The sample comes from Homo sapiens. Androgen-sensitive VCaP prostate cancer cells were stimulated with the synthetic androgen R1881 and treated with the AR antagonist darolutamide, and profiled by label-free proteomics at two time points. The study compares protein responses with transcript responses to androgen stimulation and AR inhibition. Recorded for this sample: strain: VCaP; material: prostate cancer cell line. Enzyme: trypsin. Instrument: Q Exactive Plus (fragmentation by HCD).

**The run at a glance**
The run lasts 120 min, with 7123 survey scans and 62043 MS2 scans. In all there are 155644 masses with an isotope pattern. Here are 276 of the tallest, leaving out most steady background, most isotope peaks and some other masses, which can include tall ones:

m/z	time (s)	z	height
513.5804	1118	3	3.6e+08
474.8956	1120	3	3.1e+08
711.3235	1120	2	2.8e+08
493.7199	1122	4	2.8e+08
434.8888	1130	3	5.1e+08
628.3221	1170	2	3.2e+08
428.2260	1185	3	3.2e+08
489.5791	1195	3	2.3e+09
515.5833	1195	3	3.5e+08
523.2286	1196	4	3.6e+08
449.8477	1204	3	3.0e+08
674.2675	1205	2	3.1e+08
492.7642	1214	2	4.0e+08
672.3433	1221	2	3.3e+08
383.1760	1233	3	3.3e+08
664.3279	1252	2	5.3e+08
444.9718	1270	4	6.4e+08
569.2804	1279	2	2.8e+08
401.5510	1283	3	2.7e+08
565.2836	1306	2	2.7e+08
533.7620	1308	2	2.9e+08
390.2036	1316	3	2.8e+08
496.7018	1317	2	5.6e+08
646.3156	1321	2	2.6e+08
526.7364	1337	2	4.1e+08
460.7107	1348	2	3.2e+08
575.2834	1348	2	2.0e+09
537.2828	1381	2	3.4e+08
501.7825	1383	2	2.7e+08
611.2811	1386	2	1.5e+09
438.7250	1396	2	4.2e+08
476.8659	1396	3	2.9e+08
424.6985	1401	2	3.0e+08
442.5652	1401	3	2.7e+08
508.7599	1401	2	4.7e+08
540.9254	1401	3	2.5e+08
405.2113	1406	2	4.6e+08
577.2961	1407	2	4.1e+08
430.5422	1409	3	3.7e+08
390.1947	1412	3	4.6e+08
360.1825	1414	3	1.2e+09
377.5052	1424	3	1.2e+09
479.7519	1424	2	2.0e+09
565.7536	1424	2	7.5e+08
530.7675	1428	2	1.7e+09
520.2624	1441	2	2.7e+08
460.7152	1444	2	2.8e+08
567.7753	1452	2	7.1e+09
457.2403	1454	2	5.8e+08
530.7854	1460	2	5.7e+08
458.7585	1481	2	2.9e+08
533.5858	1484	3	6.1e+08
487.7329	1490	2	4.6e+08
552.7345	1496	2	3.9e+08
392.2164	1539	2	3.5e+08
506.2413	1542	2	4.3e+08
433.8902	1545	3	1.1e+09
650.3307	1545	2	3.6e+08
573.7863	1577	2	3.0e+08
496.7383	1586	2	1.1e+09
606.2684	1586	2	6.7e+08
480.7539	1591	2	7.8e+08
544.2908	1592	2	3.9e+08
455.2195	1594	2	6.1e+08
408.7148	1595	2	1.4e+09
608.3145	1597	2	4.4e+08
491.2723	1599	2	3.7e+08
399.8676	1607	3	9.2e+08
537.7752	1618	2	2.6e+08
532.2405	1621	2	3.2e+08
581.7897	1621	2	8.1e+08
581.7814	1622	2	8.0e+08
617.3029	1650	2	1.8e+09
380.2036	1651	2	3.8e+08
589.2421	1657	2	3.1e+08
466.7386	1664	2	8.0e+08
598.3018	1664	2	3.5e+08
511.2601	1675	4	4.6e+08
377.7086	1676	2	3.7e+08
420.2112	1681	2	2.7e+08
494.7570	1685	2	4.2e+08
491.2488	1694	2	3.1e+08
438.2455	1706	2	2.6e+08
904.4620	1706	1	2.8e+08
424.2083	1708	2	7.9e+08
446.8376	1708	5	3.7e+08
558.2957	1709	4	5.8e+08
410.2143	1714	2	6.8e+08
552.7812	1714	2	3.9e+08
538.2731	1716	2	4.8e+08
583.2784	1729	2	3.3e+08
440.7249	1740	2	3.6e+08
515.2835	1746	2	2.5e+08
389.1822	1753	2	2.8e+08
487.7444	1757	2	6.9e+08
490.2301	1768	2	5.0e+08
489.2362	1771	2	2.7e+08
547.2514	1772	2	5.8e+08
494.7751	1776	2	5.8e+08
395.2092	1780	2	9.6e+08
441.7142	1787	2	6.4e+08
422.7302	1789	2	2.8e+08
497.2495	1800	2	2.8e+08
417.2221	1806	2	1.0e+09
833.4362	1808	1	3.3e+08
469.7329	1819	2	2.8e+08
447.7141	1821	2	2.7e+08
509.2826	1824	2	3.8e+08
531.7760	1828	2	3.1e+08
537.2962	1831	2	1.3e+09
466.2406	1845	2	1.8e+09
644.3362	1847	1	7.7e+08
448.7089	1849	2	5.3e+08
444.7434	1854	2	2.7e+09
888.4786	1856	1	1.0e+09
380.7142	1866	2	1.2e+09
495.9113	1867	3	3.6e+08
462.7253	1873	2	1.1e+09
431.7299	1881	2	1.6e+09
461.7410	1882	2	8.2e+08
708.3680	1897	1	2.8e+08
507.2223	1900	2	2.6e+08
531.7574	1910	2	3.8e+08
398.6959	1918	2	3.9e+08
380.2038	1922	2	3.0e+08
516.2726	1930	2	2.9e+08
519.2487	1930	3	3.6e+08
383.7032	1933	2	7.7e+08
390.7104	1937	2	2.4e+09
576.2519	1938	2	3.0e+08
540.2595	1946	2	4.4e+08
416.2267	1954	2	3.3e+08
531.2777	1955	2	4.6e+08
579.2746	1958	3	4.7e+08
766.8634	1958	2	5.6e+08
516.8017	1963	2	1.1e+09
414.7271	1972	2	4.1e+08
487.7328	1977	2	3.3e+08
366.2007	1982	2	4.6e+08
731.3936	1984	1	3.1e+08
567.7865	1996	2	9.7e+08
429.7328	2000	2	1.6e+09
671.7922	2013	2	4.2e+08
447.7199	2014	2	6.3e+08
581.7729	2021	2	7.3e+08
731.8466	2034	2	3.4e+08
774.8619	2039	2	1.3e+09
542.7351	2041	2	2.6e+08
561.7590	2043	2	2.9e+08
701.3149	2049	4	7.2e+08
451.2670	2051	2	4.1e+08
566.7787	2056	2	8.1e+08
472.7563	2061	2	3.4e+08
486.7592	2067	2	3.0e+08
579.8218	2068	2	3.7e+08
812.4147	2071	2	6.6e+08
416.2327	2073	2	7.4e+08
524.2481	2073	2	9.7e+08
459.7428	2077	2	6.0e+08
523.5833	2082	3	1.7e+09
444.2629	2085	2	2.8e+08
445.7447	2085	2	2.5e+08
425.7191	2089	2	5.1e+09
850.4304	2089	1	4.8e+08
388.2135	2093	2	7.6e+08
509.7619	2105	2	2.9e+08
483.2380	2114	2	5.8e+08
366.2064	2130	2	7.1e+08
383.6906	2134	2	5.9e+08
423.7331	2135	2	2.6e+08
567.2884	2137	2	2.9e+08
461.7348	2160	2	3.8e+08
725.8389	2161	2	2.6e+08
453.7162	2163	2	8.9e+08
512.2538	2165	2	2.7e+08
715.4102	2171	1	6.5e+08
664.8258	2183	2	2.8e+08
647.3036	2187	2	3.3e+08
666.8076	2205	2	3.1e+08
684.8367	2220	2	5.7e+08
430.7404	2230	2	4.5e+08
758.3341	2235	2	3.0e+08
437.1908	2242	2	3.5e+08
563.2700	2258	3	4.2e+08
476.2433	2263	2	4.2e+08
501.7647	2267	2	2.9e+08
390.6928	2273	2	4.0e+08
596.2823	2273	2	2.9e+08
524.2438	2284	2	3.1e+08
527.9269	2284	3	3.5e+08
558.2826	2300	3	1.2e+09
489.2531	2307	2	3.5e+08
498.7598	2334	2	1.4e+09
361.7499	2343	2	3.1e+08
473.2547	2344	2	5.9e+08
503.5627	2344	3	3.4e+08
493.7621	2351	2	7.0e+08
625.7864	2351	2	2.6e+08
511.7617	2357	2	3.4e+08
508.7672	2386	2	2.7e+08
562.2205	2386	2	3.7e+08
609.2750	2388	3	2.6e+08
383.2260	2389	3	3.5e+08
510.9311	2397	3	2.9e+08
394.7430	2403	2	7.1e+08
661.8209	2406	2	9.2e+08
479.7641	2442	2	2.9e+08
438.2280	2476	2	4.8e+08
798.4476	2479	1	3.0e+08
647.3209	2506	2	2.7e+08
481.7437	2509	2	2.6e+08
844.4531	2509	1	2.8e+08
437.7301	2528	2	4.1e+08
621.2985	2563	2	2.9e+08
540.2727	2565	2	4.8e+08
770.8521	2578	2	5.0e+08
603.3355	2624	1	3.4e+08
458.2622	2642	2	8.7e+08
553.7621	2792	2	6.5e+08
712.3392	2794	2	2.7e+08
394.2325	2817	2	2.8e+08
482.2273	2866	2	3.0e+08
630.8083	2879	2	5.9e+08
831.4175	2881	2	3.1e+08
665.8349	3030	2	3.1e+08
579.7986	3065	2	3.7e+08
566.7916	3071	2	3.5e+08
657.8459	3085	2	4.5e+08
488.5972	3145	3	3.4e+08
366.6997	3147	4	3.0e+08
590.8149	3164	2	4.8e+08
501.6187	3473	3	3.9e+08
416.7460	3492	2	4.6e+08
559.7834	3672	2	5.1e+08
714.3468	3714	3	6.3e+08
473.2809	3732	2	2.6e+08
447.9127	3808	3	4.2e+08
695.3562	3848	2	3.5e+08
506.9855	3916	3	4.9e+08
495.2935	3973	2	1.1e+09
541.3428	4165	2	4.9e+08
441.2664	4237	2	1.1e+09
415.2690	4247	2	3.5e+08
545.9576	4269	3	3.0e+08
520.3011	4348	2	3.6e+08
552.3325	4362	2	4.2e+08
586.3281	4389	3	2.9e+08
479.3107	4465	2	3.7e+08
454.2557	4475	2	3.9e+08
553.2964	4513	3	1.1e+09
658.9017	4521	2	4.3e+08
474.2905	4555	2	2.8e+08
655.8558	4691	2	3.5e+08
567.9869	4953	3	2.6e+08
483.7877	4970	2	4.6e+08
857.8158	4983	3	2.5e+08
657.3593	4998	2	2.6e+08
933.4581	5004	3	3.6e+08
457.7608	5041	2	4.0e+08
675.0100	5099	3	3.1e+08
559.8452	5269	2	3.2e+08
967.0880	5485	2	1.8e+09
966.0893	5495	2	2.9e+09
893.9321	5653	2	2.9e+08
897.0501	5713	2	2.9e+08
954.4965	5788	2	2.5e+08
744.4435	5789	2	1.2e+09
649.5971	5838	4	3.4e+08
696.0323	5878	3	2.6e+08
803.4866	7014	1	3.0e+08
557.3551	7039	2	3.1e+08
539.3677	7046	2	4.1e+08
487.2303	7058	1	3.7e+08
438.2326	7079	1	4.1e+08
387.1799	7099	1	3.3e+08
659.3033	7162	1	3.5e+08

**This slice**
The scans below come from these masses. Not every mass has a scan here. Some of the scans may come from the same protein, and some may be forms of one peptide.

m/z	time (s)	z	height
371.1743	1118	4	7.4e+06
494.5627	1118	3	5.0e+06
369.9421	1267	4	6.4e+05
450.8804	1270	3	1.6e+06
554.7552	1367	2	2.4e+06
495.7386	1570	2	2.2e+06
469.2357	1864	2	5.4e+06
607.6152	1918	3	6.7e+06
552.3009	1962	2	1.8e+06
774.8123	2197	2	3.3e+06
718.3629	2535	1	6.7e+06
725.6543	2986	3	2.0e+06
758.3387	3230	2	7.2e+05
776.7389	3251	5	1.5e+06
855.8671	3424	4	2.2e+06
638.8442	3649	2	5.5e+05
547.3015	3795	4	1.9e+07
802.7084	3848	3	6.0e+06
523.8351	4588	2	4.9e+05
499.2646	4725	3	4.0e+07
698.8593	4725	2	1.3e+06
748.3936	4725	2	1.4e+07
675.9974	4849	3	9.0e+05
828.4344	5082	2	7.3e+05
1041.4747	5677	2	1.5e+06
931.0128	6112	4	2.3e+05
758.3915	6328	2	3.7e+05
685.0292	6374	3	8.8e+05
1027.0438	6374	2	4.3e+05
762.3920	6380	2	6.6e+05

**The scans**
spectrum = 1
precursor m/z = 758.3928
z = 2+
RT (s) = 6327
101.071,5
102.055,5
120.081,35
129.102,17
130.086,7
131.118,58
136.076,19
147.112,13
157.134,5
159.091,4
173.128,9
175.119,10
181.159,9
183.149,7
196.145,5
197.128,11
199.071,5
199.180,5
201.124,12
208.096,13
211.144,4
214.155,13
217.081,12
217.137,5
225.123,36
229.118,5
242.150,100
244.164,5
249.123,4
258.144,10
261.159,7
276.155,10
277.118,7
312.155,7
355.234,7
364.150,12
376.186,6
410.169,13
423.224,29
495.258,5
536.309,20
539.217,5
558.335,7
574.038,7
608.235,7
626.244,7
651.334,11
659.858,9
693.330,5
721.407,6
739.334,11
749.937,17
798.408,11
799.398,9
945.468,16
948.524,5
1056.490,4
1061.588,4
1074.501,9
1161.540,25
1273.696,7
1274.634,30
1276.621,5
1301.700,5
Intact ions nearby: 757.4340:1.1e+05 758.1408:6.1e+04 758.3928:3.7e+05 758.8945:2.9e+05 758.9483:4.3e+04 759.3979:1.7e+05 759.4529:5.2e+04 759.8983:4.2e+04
Top candidate: LQLSEFFDIFEK, secure
Fragment ions: 147.112 is y1, 276.155 is y2, 423.224 is y3, 536.309 is y4, 651.334 is y5, 798.408 is y6, 945.468 is y7, 1074.501 is y8, 1161.540 is y9, 1274.634 is y10, 242.150 is b2, 355.234 is b3, 129.102 is y1-H2O, 130.086 is y1-NH3, 258.144 is y2-H2O, 1056.490 is y8-H2O, 693.330 is y11-NH3++, 225.123 is b2-NH3, 214.155 is a2, 173.128 is int(LS-CO), 199.071 is int(SE-H2O), 201.124 is int(LS), 217.081 is int(SE), 229.118 is int(DI), 249.123 is int(EF-CO), 261.159 is int(IF), 277.118 is int(EF), 364.150 is int(SEF), 376.186 is int(FDI), 410.169 is int(FFD), 539.217 is int(EFFD), 101.071 is imm. Q, 102.055 is imm. E, 120.081 is imm. F

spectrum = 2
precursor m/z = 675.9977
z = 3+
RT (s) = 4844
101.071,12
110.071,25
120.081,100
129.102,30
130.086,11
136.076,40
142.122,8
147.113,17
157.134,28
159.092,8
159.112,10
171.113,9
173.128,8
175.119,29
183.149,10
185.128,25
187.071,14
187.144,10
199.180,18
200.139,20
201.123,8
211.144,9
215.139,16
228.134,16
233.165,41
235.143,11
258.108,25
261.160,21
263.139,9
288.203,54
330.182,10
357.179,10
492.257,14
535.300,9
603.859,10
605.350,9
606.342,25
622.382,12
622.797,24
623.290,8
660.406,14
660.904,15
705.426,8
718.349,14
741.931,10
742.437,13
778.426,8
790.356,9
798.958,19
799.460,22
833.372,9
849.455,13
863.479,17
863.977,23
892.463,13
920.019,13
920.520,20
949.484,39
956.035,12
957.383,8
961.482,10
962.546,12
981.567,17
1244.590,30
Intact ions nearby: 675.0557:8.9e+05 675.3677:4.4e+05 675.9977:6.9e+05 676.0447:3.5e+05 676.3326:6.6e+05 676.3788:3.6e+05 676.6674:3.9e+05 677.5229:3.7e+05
Top candidate: IFSVMGFPADKDWEDIR, secure
Fragment ions: 175.119 is y1, 288.203 is y2, 718.349 is y5, 833.372 is y6, 961.482 is y7, 1244.590 is y10, 622.797 is y10++, 790.356 is y13++, 261.160 is b2, 330.182 is b3-H2O, 233.165 is a2, 120.081 is imm. F, 159.092 is imm. W

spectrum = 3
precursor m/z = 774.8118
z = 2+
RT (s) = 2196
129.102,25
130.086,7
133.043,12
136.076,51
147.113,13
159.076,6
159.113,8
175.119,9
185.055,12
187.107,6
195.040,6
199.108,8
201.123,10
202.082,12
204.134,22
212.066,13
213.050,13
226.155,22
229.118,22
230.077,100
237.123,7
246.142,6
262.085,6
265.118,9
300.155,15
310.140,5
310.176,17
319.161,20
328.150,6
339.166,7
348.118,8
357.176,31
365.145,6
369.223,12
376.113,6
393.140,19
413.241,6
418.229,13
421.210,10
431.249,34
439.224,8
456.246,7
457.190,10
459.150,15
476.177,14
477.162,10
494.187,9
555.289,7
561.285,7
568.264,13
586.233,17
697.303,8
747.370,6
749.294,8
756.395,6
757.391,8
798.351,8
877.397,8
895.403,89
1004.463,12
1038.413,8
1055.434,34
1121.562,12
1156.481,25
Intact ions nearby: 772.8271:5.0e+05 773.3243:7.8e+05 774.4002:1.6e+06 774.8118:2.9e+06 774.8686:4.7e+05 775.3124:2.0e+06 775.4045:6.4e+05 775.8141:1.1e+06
Top candidate: DNYTC[Carbamidomethyl]PTEEEYK, secure
Fragment ions: 147.113 is y1, 310.176 is y2, 568.264 is y4, 697.303 is y5, 798.351 is y6, 895.403 is y7, 1055.434 is y8, 1156.481 is y9, 230.077 is b2, 393.140 is b3, 494.187 is b4, 129.102 is y1-H2O, 130.086 is y1-NH3, 421.210 is y3-H2O, 877.397 is y7-H2O, 1038.413 is y8-NH3, 212.066 is b2-H2O, 213.050 is b2-NH3, 376.113 is b3-NH3, 476.177 is b4-H2O, 477.162 is b4-NH3, 202.082 is a2, 365.145 is a3, 199.108 is int(PT), 237.123 is int(YT-CO), 262.085 is int(TC[Carbamidomethyl]), 265.118 is int(YT), 310.140 is int(PTE-H2O), 328.150 is int(PTE), 457.190 is int(PTEE), 586.233 is int(PTEEE), 749.294 is int(PTEEEY), 133.043 is imm. C(cam), 136.076 is imm. Y

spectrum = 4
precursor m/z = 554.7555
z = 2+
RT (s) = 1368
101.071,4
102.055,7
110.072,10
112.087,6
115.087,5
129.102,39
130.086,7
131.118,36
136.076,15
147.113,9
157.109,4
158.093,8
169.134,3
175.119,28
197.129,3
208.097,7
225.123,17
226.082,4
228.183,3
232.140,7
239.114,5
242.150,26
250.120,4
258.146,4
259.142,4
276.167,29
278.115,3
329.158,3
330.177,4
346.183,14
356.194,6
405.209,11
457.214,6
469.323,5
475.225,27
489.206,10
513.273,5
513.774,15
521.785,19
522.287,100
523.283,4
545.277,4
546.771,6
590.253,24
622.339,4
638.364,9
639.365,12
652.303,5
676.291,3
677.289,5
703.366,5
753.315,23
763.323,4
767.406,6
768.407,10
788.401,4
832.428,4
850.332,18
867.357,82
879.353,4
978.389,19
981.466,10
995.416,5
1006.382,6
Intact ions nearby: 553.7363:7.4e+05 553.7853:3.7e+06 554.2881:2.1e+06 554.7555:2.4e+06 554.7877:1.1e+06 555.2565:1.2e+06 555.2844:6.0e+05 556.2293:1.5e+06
Top candidate: LQNYDENGR, secure
Fragment ions: 175.119 is y1, 232.140 is y2, 346.183 is y3, 475.225 is y4, 590.253 is y5, 753.315 is y6, 867.357 is y7, 995.416 is y8, 242.150 is b2, 356.194 is b3, 763.323 is b6, 157.109 is y1-H2O, 158.093 is y1-NH3, 329.158 is y3-NH3, 457.214 is y4-H2O, 850.332 is y7-NH3, 978.389 is y8-NH3, 489.206 is y8-H2O++, 225.123 is b2-NH3, 250.120 is int(NY-CO), 278.115 is int(NY), 101.071 is imm. Q, 102.055 is imm. E, 112.087 is imm. R-NH3, 136.076 is imm. Y

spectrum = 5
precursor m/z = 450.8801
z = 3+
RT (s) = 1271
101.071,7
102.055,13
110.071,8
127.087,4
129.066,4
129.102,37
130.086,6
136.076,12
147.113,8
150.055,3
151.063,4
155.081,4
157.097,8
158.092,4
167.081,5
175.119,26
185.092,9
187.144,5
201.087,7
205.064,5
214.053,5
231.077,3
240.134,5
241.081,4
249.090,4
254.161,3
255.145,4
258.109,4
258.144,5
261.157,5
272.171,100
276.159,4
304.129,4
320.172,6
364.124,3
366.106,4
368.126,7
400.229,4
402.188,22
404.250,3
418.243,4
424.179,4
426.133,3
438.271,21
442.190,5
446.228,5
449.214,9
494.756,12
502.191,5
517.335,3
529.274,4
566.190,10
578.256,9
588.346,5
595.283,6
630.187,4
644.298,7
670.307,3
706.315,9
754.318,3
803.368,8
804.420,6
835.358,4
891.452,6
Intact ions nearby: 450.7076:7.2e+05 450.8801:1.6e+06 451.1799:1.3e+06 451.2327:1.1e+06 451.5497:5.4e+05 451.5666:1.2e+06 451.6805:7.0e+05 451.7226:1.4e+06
Top candidate: TM[Oxidation]NPSSEGLKDR, probable
Fragment ions: 175.119 is y1, 418.243 is y3, 588.346 is y5, 804.420 is y7, 891.452 is y8, 446.228 is y8++, 494.756 is y9++, 249.090 is b2, 158.092 is y1-NH3, 400.229 is y3-H2O, 185.092 is b2-CH4SO, 231.077 is b2-H2O, 102.055 is imm. E

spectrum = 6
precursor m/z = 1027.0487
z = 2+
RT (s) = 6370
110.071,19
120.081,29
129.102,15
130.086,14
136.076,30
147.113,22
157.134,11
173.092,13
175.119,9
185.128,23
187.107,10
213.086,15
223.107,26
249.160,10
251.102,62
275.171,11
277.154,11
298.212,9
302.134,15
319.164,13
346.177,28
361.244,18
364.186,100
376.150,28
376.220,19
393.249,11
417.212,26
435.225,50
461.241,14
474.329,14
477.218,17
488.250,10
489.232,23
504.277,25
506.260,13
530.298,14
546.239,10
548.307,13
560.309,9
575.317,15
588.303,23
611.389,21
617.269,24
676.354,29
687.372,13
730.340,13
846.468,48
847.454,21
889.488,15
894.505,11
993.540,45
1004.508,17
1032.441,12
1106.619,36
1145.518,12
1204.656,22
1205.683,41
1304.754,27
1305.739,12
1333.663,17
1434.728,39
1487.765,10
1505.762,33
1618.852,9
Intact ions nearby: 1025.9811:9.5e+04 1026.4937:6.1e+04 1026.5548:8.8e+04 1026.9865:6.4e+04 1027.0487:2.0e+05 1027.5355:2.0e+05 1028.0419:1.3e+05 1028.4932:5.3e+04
Top candidate: SYLALATETVDMFHILTK, probable
Fragment ions: 147.113 is y1, 361.244 is y3, 474.329 is y4, 611.389 is y5, 889.488 is y7, 1434.728 is y12, 1505.762 is y13, 1618.852 is y14, 251.102 is b2, 364.186 is b3, 435.225 is b4, 548.307 is b5, 129.102 is y1-H2O, 130.086 is y1-NH3, 1487.765 is y13-H2O, 346.177 is b3-H2O, 417.212 is b4-H2O, 530.298 is b5-H2O, 223.107 is a2, 157.134 is int(LA-CO), 173.092 is int(AT), 185.128 is int(LA), 249.160 is int(YL-CO), 277.154 is int(YL), 298.212 is int(LAL), 302.134 is int(ATE), 110.071 is imm. H, 120.081 is imm. F, 136.076 is imm. Y

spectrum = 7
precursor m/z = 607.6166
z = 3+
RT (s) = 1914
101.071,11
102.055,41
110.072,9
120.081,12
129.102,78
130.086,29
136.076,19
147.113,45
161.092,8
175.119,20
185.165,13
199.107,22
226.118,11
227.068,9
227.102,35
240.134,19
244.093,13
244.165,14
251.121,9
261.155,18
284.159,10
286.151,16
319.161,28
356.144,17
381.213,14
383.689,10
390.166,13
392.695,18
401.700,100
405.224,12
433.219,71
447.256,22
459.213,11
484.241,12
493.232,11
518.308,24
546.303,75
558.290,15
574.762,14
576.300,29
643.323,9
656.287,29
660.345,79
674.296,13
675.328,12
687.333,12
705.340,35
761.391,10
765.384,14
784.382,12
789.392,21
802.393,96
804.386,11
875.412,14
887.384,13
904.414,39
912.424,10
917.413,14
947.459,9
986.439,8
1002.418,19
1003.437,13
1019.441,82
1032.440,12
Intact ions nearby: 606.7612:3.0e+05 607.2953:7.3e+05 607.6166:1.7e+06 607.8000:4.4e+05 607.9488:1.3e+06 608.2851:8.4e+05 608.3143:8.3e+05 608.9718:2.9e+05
Top candidate: REFLNEDDPEEKGDK, secure
Fragment ions: 147.113 is y1, 319.161 is y3, 447.256 is y4, 576.300 is y5, 705.340 is y6, 802.393 is y7, 401.700 is y7++, 917.413 is y8, 459.213 is y8++, 1032.440 is y9, 286.151 is b2, 433.219 is b3, 546.303 is b4, 660.345 is b5, 789.392 is b6, 904.414 is b7, 1019.441 is b8, 129.102 is y1-H2O, 130.086 is y1-NH3, 558.290 is y5-H2O, 687.333 is y6-H2O, 784.382 is y7-H2O, 392.695 is y7-H2O++, 643.323 is b5-NH3, 887.384 is b7-NH3, 1002.418 is b8-NH3, 405.224 is a3, 518.308 is a4, 761.391 is a6, 199.107 is int(PE-CO), 227.102 is int(PE), 244.093 is int(NE), 356.144 is int(PEE), 484.241 is int(PEEK), 656.287 is int(PEEKGD), 102.055 is imm. E, 120.081 is imm. F

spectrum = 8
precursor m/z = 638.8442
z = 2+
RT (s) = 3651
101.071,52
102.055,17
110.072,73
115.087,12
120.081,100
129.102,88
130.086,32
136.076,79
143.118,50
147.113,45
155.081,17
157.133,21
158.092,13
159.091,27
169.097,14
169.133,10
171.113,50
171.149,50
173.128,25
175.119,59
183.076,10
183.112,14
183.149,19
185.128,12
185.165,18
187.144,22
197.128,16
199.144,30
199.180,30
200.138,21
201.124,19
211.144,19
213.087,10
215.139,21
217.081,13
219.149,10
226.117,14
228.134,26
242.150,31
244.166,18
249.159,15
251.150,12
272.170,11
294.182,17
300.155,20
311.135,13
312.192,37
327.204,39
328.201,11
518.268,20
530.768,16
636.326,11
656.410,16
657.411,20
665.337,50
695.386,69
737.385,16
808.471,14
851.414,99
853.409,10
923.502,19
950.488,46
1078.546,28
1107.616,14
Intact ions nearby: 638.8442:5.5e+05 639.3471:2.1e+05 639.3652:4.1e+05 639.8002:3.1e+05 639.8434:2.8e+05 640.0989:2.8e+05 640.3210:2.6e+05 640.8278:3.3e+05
Top candidate: VVQVWFQNTR, secure
Fragment ions: 175.119 is y1, 518.268 is y4, 665.337 is y5, 851.414 is y6, 950.488 is y7, 1078.546 is y8, 199.144 is b2, 327.204 is b3, 158.092 is y1-NH3, 530.768 is y8-H2O++, 171.149 is a2, 101.071 is imm. Q, 120.081 is imm. F, 159.091 is imm. W

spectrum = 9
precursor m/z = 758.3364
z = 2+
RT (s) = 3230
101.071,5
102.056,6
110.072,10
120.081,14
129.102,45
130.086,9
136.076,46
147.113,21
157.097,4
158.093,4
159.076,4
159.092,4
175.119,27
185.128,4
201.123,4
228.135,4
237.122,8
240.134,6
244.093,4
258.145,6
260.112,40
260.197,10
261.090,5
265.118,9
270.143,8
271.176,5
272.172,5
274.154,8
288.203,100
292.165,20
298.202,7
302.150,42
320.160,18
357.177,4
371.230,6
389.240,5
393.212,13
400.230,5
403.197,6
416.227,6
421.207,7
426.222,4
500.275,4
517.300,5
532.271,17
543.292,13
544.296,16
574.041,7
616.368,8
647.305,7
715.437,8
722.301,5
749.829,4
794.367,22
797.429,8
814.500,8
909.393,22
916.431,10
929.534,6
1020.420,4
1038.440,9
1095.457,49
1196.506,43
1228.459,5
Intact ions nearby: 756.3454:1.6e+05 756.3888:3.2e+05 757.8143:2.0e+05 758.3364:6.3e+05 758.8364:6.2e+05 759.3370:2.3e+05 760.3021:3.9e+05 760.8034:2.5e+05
Top candidate: [Formyl]-KYTGEDFDEDLR, favoured
Fragment ions: 175.119 is y1, 288.203 is y2, 532.271 is y4, 647.305 is y5, 794.367 is y6, 909.393 is y7, 1038.440 is y8, 1095.457 is y9, 1196.506 is y10, 157.097 is b1, 320.160 is b2, 421.207 is b3, 722.301 is b6, 1228.459 is b10, 158.093 is y1-NH3, 271.176 is y2-NH3, 1020.420 is y8-H2O, 302.150 is b2-H2O, 403.197 is b3-H2O, 129.102 is a1, 292.165 is a2, 393.212 is a3, 159.076 is int(TG), 237.122 is int(YT-CO), 265.118 is int(YT), 102.056 is imm. E, 120.081 is imm. F, 136.076 is imm. Y

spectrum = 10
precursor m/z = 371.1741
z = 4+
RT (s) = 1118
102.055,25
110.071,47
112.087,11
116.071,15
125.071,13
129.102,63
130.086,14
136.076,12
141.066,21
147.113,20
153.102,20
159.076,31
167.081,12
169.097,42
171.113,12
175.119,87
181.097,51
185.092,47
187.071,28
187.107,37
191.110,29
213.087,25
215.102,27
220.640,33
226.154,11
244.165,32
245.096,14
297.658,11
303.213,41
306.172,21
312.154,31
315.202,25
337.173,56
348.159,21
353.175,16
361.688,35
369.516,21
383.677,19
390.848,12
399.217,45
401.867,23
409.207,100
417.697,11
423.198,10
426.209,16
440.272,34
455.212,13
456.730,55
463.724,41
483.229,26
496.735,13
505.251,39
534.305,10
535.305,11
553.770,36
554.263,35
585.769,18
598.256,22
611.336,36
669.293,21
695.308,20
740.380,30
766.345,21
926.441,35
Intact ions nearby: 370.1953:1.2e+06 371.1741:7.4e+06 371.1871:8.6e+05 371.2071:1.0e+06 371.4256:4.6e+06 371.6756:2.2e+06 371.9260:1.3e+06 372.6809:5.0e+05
Top candidate: VDPPM[Oxidation]GEEGNHKR, secure
Fragment ions: 175.119 is y1, 303.213 is y2, 440.272 is y3, 220.640 is y3++, 611.336 is y5, 306.172 is y5++, 740.380 is y6, 926.441 is y8, 463.724 is y8++, 585.769 is y10++, 390.848 is y10+++, 423.198 is y11+++, 215.102 is b2, 312.154 is b3, 409.207 is b4, 297.658 is y5-NH3++, 361.688 is y6-H2O++, 426.209 is y7-H2O++, 455.212 is y8-NH3++, 553.770 is y10-CH4SO++, 187.107 is a2, 102.055 is imm. E, 110.071 is imm. H, 112.087 is imm. R-NH3

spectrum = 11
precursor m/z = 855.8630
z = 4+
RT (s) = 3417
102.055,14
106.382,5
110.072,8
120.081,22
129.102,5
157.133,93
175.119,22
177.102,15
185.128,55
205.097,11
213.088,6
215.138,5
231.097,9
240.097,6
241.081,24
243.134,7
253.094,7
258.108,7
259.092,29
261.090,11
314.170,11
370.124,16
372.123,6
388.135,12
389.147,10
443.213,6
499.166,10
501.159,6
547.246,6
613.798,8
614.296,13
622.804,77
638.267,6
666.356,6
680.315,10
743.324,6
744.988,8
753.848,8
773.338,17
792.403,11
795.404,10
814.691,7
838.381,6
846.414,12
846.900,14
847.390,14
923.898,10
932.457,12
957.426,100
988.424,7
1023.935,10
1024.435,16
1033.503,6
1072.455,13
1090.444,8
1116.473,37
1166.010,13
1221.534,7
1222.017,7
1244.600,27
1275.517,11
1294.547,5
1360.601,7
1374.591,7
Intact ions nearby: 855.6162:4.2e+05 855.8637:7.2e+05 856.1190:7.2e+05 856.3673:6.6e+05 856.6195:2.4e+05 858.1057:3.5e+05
Top candidate: ALEEEEMEQVGQAEHLEEEHDPSPEEQDR picked at isotope +1, uncertain / ALEEEEMEQ[Deamidated]VGQAEHLEEEHDPSPEEQDR, outside chance
Fragment ions (first sequence): 175.119 is y1, 547.246 is y4, 773.338 is y6, 957.426 is y8, 1072.455 is y9, 923.898 is y15++, 988.424 is y16++, 1023.935 is y17++, 1116.473 is y19++, 1166.010 is y20++, 1294.547 is y22++, 185.128 is b2, 314.170 is b3, 443.213 is b4, 1221.534 is y21-NH3++, 157.133 is a2, 213.088 is int(DP), 215.138 is int(LE-CO), 231.097 is int(EE-CO), 240.097 is int(EQ-H2O), 241.081 is int(EE-H2O), 243.134 is int(LE), 253.094 is int(HD), 258.108 is int(EQ), 259.092 is int(EE), 261.090 is int(EM), 370.124 is int(EEE-H2O), 388.135 is int(EEE), 389.147 is int(MEQ), 102.055 is imm. E, 110.072 is imm. H, 1024.435 is y17++ iso1

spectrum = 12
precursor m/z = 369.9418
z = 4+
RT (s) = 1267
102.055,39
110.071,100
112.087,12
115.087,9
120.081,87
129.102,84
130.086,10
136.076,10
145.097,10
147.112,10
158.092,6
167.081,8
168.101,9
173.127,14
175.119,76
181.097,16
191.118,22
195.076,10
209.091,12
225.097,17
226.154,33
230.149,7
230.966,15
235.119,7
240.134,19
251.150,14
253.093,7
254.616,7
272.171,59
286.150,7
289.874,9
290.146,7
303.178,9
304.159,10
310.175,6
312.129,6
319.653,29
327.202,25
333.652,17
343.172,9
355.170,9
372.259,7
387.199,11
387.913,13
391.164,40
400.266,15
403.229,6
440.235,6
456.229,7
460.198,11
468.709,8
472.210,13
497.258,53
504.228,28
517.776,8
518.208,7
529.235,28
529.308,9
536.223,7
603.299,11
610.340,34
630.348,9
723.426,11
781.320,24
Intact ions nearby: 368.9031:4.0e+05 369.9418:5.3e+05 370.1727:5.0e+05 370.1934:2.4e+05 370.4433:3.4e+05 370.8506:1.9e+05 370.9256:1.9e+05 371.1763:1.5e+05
Top candidate: AFSHSSHLIGHQR, secure
Fragment ions: 175.119 is y1, 303.178 is y2, 440.235 is y3, 497.258 is y4, 610.340 is y5, 723.426 is y6, 517.776 is y9++, 158.092 is y1-NH3, 286.150 is y2-NH3, 191.118 is a2, 312.129 is int(SHS), 110.071 is imm. H, 112.087 is imm. R-NH3, 120.081 is imm. F

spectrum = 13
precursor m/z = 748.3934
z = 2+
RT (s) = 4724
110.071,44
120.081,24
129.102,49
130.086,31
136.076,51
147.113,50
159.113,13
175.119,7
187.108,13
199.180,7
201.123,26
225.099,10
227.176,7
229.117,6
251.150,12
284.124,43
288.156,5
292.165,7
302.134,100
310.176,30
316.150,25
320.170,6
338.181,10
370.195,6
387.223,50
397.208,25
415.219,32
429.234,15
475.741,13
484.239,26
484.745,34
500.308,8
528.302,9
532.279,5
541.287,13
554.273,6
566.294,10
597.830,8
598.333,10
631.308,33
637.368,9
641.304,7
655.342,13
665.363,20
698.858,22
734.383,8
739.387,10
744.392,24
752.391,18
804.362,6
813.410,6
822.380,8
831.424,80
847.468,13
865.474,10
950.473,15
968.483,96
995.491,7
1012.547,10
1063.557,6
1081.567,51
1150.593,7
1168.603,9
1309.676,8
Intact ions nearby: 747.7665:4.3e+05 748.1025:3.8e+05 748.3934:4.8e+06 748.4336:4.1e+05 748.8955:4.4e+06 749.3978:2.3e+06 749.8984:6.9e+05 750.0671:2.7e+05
Top candidate: VSDILHSIFSSYK, secure
Fragment ions: 147.113 is y1, 310.176 is y2, 397.208 is y3, 484.239 is y4, 631.308 is y5, 744.392 is y6, 831.424 is y7, 968.483 is y8, 484.745 is y8++, 1081.567 is y9, 541.287 is y9++, 597.830 is y10++, 1309.676 is y11, 655.342 is y11++, 698.858 is y12++, 187.108 is b2, 302.134 is b3, 415.219 is b4, 528.302 is b5, 665.363 is b6, 752.391 is b7, 865.474 is b8, 1012.547 is b9, 129.102 is y1-H2O, 130.086 is y1-NH3, 292.165 is y2-H2O, 813.410 is y7-H2O, 950.473 is y8-H2O, 475.741 is y8-H2O++, 1063.557 is y9-H2O, 532.279 is y9-H2O++, 284.124 is b3-H2O, 734.383 is b7-H2O, 847.468 is b8-H2O, 1168.603 is b11-H2O, 159.113 is a2, 387.223 is a4, 500.308 is a5, 637.368 is a6, 739.387 is prec-H2O++, 199.180 is int(IL-CO), 201.123 is int(SI), 225.099 is int(HS), 227.176 is int(IL), 229.117 is int(DI), 251.150 is int(LH), 316.150 is int(SDI), 320.170 is int(LHS-H2O), 338.181 is int(LHS), 429.234 is int(SDIL), 110.071 is imm. H, 120.081 is imm. F, 136.076 is imm. Y, 598.333 is y10++ iso1

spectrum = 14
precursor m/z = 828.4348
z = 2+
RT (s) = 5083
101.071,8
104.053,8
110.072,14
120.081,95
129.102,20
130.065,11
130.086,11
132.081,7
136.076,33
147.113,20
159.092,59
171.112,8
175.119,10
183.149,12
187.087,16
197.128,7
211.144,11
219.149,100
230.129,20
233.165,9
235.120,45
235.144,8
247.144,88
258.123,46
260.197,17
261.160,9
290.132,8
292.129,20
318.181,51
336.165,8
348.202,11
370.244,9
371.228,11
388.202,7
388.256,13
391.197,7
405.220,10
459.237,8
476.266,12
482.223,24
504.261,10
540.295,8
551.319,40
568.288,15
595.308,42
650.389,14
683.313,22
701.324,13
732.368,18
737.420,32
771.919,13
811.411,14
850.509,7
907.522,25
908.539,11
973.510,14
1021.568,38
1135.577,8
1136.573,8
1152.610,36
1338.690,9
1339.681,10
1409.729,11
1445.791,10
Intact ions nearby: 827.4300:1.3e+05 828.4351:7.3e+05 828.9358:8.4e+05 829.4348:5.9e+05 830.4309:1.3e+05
Top candidate: FVAWMNGLSVYQIK, secure
Fragment ions: 147.113 is y1, 260.197 is y2, 388.256 is y3, 551.319 is y4, 650.389 is y5, 737.420 is y6, 850.509 is y7, 907.522 is y8, 1021.568 is y9, 1152.610 is y10, 1338.690 is y11, 1409.729 is y12, 247.144 is b2, 318.181 is b3, 504.261 is b4, 129.102 is y1-H2O, 130.086 is y1-NH3, 370.244 is y3-H2O, 371.228 is y3-NH3, 1135.577 is y10-NH3, 219.149 is a2, 476.266 is a4, 171.112 is int(VA), 230.129 is int(AW-CO), 258.123 is int(AW), 292.129 is int(YQ), 391.197 is int(VYQ), 101.071 is imm. Q, 104.053 is imm. M, 120.081 is imm. F, 136.076 is imm. Y, 159.092 is imm. W, 1136.573 is y10-NH3 iso1

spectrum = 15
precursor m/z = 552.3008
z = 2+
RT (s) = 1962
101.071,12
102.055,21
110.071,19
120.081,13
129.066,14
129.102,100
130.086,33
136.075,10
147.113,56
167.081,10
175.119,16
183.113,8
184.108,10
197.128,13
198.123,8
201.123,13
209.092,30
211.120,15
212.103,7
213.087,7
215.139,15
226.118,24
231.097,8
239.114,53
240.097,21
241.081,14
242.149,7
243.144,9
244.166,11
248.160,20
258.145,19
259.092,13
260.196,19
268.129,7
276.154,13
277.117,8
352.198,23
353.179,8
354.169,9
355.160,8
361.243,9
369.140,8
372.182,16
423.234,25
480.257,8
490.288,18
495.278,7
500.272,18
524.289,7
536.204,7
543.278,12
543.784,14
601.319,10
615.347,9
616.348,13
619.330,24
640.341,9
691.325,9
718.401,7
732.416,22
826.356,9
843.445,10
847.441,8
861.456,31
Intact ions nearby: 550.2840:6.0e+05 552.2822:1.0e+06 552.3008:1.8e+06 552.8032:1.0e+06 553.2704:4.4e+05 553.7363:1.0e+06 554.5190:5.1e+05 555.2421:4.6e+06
Top candidate: NKEIEELTK, secure
Fragment ions: 147.113 is y1, 248.160 is y2, 361.243 is y3, 490.288 is y4, 619.330 is y5, 732.416 is y6, 861.456 is y7, 495.278 is y8++, 243.144 is b2, 372.182 is b3, 129.102 is y1-H2O, 130.086 is y1-NH3, 601.319 is y5-H2O, 843.445 is y7-H2O, 226.118 is b2-NH3, 355.160 is b3-NH3, 543.784 is prec-NH3++, 500.272 is int(KEIE), 102.055 is imm. E

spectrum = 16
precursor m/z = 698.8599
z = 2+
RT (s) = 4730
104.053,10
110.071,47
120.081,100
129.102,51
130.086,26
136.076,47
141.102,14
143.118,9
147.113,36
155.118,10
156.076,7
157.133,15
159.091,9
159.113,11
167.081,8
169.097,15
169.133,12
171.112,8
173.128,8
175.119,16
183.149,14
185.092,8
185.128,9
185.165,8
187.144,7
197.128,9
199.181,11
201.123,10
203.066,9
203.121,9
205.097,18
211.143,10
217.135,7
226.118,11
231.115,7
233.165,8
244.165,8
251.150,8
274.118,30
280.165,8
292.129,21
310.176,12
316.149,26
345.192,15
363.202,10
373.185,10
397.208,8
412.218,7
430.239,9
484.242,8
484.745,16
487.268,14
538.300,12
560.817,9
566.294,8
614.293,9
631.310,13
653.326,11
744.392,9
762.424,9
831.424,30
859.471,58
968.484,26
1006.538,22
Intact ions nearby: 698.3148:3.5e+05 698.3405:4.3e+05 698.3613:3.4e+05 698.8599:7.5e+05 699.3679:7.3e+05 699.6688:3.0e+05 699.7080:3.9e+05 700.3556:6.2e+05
Against scan 13, the neutral mass is about 99.07 Da lighter. The two peak together, so the shorter may have broken off the longer in the ion source. Recurring here: that scan's y2, y3, y4, y5, y6, y7, y8 and y8++. Shifted by that mass: that scan's b3 to 203.066 (b2 here), b4 to 316.149 (b3 here), b6 to 566.294 (b5 here), b7 to 653.326 (b6 here).
Top candidate: SDILHSIFSSYK, secure
Fragment ions: 147.113 is y1, 310.176 is y2, 397.208 is y3, 484.242 is y4, 631.310 is y5, 744.392 is y6, 831.424 is y7, 968.484 is y8, 484.745 is y8++, 203.066 is b2, 316.149 is b3, 566.294 is b5, 653.326 is b6, 129.102 is y1-H2O, 130.086 is y1-NH3, 538.300 is a5, 173.128 is int(SI-CO), 201.123 is int(SI), 251.150 is int(LH), 110.071 is imm. H, 120.081 is imm. F, 136.076 is imm. Y

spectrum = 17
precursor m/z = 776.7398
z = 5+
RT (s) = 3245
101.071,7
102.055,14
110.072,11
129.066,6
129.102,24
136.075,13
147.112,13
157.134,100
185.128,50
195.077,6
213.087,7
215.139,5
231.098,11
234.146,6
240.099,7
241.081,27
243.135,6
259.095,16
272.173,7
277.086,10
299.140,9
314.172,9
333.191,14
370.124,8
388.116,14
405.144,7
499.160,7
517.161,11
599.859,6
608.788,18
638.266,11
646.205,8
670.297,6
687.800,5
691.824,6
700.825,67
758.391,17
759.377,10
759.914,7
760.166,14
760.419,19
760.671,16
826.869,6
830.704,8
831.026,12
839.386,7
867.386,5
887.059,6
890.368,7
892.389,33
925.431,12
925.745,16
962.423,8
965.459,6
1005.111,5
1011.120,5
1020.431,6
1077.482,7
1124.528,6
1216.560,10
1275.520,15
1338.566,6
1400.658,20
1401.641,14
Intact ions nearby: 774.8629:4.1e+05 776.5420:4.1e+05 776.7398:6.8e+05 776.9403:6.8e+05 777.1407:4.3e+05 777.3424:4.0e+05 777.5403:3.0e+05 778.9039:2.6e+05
Top candidate: ALEEEEM[Oxidation]EQVGQAEHLEEEHDPSPEEQDREWK picked at isotope +1, probable
Fragment ions: 147.112 is y1, 333.191 is y2, 1216.560 is y9, 608.788 is y9++, 1400.658 is y11, 700.825 is y11++, 826.869 is y13++, 1020.431 is y16++, 830.704 is y20+++, 892.389 is y22+++, 925.431 is y23+++, 1011.120 is y25+++, 185.128 is b2, 314.172 is b3, 129.102 is y1-H2O, 691.824 is y11-H2O++, 157.134 is a2, 213.087 is int(DP), 215.139 is int(LE-CO), 231.098 is int(EE-CO), 241.081 is int(EE-H2O), 243.135 is int(LE), 259.095 is int(EE), 277.086 is int(EM[Oxidation]), 405.144 is int(M[Oxidation]EQ), 101.071 is imm. Q, 102.055 is imm. E, 110.072 is imm. H

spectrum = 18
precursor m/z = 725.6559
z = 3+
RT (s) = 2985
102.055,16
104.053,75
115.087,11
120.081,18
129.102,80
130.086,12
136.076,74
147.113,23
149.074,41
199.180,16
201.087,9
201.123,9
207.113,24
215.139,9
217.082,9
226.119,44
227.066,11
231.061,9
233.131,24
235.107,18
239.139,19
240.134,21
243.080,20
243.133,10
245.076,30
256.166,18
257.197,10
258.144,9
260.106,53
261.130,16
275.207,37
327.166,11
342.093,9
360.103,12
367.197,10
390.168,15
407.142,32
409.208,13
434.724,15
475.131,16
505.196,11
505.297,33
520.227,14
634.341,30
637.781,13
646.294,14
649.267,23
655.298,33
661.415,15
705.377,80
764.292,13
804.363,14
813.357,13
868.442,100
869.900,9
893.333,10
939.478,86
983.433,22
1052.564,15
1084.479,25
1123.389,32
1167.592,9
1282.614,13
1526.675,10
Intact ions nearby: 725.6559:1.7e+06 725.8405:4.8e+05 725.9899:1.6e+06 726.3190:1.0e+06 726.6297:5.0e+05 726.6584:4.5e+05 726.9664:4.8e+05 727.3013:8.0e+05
Top candidate: MQM[Oxidation]LEDEDDLAYAETEKK, secure
Fragment ions: 147.113 is y1, 275.207 is y2, 505.297 is y4, 634.341 is y5, 705.377 is y6, 868.442 is y7, 434.724 is y7++, 939.478 is y8, 1052.564 is y9, 1167.592 is y10, 1282.614 is y11, 1526.675 is y13, 260.106 is b2, 407.142 is b3, 520.227 is b4, 649.267 is b5, 764.292 is b6, 893.333 is b7, 1123.389 is b9, 129.102 is y1-H2O, 130.086 is y1-NH3, 257.197 is y2-H2O, 243.080 is b2-NH3, 201.087 is int(AE), 207.113 is int(AY-CO), 215.139 is int(LE-CO), 217.082 is int(ED-CO), 227.066 is int(ED-H2O), 231.061 is int(DD), 235.107 is int(AY), 240.134 is int(EK-H2O), 243.133 is int(LE), 245.076 is int(ED), 258.144 is int(EK), 342.093 is int(DED-H2O), 360.103 is int(DED), 390.168 is int(M[Oxidation]LE), 475.131 is int(DEDD), 505.196 is int(M[Oxidation]LED), 102.055 is imm. E, 104.053 is imm. M, 136.076 is imm. Y

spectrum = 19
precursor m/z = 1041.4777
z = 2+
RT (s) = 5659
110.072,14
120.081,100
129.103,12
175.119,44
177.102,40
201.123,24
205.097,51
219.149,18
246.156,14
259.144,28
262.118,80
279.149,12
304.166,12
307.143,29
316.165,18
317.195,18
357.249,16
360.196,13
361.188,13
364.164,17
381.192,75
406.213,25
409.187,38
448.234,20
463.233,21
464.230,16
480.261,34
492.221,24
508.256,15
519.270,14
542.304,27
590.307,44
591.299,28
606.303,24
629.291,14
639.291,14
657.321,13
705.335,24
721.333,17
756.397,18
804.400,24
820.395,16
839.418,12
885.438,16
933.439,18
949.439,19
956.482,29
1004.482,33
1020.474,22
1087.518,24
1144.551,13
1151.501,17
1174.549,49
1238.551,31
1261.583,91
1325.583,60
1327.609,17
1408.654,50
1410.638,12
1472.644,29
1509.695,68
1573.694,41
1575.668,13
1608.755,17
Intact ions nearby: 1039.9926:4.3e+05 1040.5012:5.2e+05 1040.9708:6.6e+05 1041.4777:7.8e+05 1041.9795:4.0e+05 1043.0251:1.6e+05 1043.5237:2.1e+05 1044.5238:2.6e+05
Top candidate: unassigned

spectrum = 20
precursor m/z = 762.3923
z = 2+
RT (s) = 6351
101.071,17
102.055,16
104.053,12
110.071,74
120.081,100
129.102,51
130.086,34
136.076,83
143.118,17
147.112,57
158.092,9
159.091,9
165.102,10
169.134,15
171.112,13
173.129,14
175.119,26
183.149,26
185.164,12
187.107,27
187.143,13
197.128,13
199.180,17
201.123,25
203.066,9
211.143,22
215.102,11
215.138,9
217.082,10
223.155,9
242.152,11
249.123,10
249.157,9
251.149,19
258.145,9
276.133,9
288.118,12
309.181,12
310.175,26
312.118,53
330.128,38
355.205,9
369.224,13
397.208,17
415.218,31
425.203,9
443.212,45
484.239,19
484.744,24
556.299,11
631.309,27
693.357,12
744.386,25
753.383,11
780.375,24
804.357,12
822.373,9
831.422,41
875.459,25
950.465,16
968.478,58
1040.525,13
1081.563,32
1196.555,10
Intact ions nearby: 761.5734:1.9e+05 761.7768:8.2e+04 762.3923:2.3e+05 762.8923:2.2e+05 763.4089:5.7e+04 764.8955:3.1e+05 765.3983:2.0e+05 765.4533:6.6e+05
Compared with scan 13, this peptide measures about 28.00 Da heavier. Shared peaks include scan 13's y3, y4, y5, y6, y7, y8, y8++ and y9. Shifted by that mass: that scan's b2 to 215.102, b3 to 330.128, b4 to 443.212, b5 to 556.299, b6 to 693.357.
Top candidate: [Formyl]-VSDILHSIFSSYK, probable
Fragment ions: 147.112 is y1, 310.175 is y2, 397.208 is y3, 484.239 is y4, 631.309 is y5, 744.386 is y6, 831.422 is y7, 968.478 is y8, 484.744 is y8++, 1081.563 is y9, 215.102 is b2, 330.128 is b3, 443.212 is b4, 556.299 is b5, 693.357 is b6, 1040.525 is b9, 129.102 is y1-H2O, 130.086 is y1-NH3, 950.465 is y8-H2O, 312.118 is b3-H2O, 425.203 is b4-H2O, 875.459 is b8-H2O, 187.107 is a2, 415.218 is a4, 753.383 is prec-H2O++, 173.129 is int(SI-CO), 201.123 is int(SI), 203.066 is int(SD), 223.155 is int(LH-CO), 251.149 is int(LH), 110.071 is imm. H, 120.081 is imm. F, 136.076 is imm. Y

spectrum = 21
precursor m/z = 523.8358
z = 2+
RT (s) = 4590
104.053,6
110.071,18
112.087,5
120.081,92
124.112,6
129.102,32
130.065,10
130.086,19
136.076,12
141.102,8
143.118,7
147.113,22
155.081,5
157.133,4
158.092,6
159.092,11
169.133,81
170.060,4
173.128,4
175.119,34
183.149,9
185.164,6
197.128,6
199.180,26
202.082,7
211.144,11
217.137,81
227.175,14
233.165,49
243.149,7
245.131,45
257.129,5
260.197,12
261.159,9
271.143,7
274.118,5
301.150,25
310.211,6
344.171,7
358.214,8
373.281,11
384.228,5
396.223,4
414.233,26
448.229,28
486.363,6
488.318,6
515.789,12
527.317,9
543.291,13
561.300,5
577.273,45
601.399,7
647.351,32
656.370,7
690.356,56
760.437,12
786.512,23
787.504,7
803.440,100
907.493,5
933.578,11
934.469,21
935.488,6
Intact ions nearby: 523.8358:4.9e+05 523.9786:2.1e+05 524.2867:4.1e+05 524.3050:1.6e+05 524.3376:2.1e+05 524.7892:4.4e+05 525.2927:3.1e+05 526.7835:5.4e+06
Top candidate: LFSNVLILK, secure
Fragment ions: 147.113 is y1, 260.197 is y2, 373.281 is y3, 486.363 is y4, 786.512 is y7, 933.578 is y8, 261.159 is b2, 561.300 is b5, 129.102 is y1-H2O, 130.086 is y1-NH3, 243.149 is b2-H2O, 543.291 is b5-H2O, 656.370 is b6-H2O, 233.165 is a2, 301.150 is int(SNV), 414.233 is int(SNVL), 120.081 is imm. F
Probably co-isolated: LMLLESWR (2+), giving 175.119 is y1, 245.131 is b2, 358.214 is b3, 448.229 is y3, 577.273 is y4, 690.356 is y5, 803.440 is y6

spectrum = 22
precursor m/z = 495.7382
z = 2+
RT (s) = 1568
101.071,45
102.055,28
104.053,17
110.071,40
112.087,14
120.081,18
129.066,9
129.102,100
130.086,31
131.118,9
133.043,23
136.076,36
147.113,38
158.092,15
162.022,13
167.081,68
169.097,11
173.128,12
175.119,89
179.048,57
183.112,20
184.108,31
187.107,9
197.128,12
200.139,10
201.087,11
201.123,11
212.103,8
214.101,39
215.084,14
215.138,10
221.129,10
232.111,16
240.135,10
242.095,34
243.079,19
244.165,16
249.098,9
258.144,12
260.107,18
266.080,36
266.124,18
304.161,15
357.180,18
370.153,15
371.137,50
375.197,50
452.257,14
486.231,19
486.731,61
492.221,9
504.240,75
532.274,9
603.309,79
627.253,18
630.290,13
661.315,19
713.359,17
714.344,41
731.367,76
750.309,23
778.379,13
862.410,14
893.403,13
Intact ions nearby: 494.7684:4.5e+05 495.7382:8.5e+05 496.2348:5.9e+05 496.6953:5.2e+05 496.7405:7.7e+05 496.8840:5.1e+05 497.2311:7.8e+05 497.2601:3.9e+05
Top candidate: QMQDAELR, favoured
Fragment ions: 175.119 is y1, 603.309 is y5, 731.367 is y6, 862.410 is y7, 260.107 is b2, 158.092 is y1-NH3, 713.359 is y6-H2O, 714.344 is y6-NH3, 357.180 is y6-H2O++, 242.095 is b2-H2O, 243.079 is b2-NH3, 370.153 is b3-H2O, 371.137 is b3-NH3, 101.071 is a1, 232.111 is a2, 486.731 is prec-H2O++, 102.055 is imm. E, 104.053 is imm. M, 112.087 is imm. R-NH3

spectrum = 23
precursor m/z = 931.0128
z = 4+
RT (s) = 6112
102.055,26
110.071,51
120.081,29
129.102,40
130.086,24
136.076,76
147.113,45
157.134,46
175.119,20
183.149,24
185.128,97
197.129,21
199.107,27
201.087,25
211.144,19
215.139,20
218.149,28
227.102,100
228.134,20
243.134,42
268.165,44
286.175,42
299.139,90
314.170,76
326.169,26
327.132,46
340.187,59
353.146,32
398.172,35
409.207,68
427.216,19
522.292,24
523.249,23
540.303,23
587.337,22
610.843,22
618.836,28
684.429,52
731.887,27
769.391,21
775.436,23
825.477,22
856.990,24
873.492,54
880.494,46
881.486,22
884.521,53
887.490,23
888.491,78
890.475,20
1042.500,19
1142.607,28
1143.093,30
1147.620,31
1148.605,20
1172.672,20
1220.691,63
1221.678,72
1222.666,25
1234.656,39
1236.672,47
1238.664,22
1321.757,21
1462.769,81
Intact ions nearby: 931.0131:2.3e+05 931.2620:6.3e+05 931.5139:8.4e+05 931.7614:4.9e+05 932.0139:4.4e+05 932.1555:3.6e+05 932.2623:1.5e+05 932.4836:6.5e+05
Top candidate: IAELEM[Oxidation]GLLHLQQNIEIPEISLPIHPMITNVAK, probable
Fragment ions: 147.113 is y1, 218.149 is y2, 873.492 is y8, 1220.691 is y11, 610.843 is y11++, 880.494 is y16++, 587.337 is y16+++, 185.128 is b2, 314.170 is b3, 1236.672 is b11, 618.836 is b11++, 129.102 is y1-H2O, 130.086 is y1-NH3, 1234.656 is y22-NH3++, 1172.672 is b11-CH4SO, 1142.607 is b20-NH3++, 157.134 is a2, 286.175 is a3, 340.187 is int(EIP), 427.216 is int(PEIS), 540.303 is int(PEISL), 102.055 is imm. E, 110.071 is imm. H

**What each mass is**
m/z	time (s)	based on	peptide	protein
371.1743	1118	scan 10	VDPPM[Oxidation]GEEGNHKR	LARP1
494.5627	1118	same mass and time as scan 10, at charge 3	VDPPM[Oxidation]GEEGNHKR	LARP1
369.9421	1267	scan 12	AFSHSSHLIGHQR	ZKSCAN8
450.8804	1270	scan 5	TM[Oxidation]NPSSEGLKDR	DYNC1H1
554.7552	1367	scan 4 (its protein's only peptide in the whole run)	LQNYDENGR	STON2 (rests on one peptide)
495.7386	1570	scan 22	QMQDAELR (uncertain)	-
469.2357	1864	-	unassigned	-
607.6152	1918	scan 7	REFLNEDDPEEKGDK	CDK19
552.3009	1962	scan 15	NKEIEELTK	TACC2
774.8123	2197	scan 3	DNYTC[Carbamidomethyl]PTEEEYK	GGPS1
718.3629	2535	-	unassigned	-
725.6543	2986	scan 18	MQM[Oxidation]LEDEDDLAYAETEKK	DYNC1H1
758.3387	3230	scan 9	[Formyl]-KYTGEDFDEDLR (uncertain)	DYNC1H1, if the peptide is right
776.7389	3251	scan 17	ALEEEEM[Oxidation]EQVGQAEHLEEEHDPSPEEQDREWK picked at isotope +1	GOLIM4
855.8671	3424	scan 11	ALEEEEMEQVGQAEHLEEEHDPSPEEQDR picked at isotope +1 (uncertain)	GOLIM4
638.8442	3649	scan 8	VVQVWFQNTR	ZFHX4 (or a close relative)
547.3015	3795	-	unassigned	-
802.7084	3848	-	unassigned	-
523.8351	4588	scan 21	LFSNVLILK	ZFHX4
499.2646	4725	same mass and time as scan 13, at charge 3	VSDILHSIFSSYK	IPO5
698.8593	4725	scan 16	SDILHSIFSSYK	IPO5
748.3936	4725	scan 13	VSDILHSIFSSYK	IPO5
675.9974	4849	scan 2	IFSVMGFPADKDWEDIR	CDK19
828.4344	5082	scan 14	FVAWMNGLSVYQIK	DYNC1H1
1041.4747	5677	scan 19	unassigned	-
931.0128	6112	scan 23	IAELEM[Oxidation]GLLHLQQNIEIPEISLPIHPMITNVAK	DYNC1H1
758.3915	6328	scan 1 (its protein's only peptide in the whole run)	LQLSEFFDIFEK	DDHD2 (rests on one peptide)
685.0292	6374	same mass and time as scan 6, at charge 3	SYLALATETVDMFHILTK	UBE4B
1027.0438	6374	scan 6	SYLALATETVDMFHILTK	UBE4B
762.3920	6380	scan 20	[Formyl]-VSDILHSIFSSYK	IPO5

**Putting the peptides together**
- Scans 2 and 7: 2 peptides of Cyclin-dependent kinase 19 (CDK19, Q9BWU1). These scans cover residues 255-271 and 356-370 of its 502 residues.
- Scans 5, 14, 18 and 23: 4 peptides of Cytoplasmic dynein 1 heavy chain 1 (DYNC1H1, Q14204). These scans cover residues 186-218, 2949-2962, 3067-3078 and 4346-4363 of its 4646 residues. Scan 9 may belong here too.
- Scans 8 and 21: 2 peptides of Zinc finger homeobox protein 4 (ZFHX4, Q86UP3). These scans cover residues 1909-1917 and 2603-2612 of its 3567 residues. 1 of the peptides could also come from a close relative.
- Scans 11 and 17: 2 peptides of Golgi integral membrane protein 4 (GOLIM4, O00461). These scans cover residues 342-373 of its 696 residues.
- Scans 13, 16 and 20: 2 peptides of Importin-5 (IPO5, O00410). These scans cover residues 842-854 of its 1097 residues.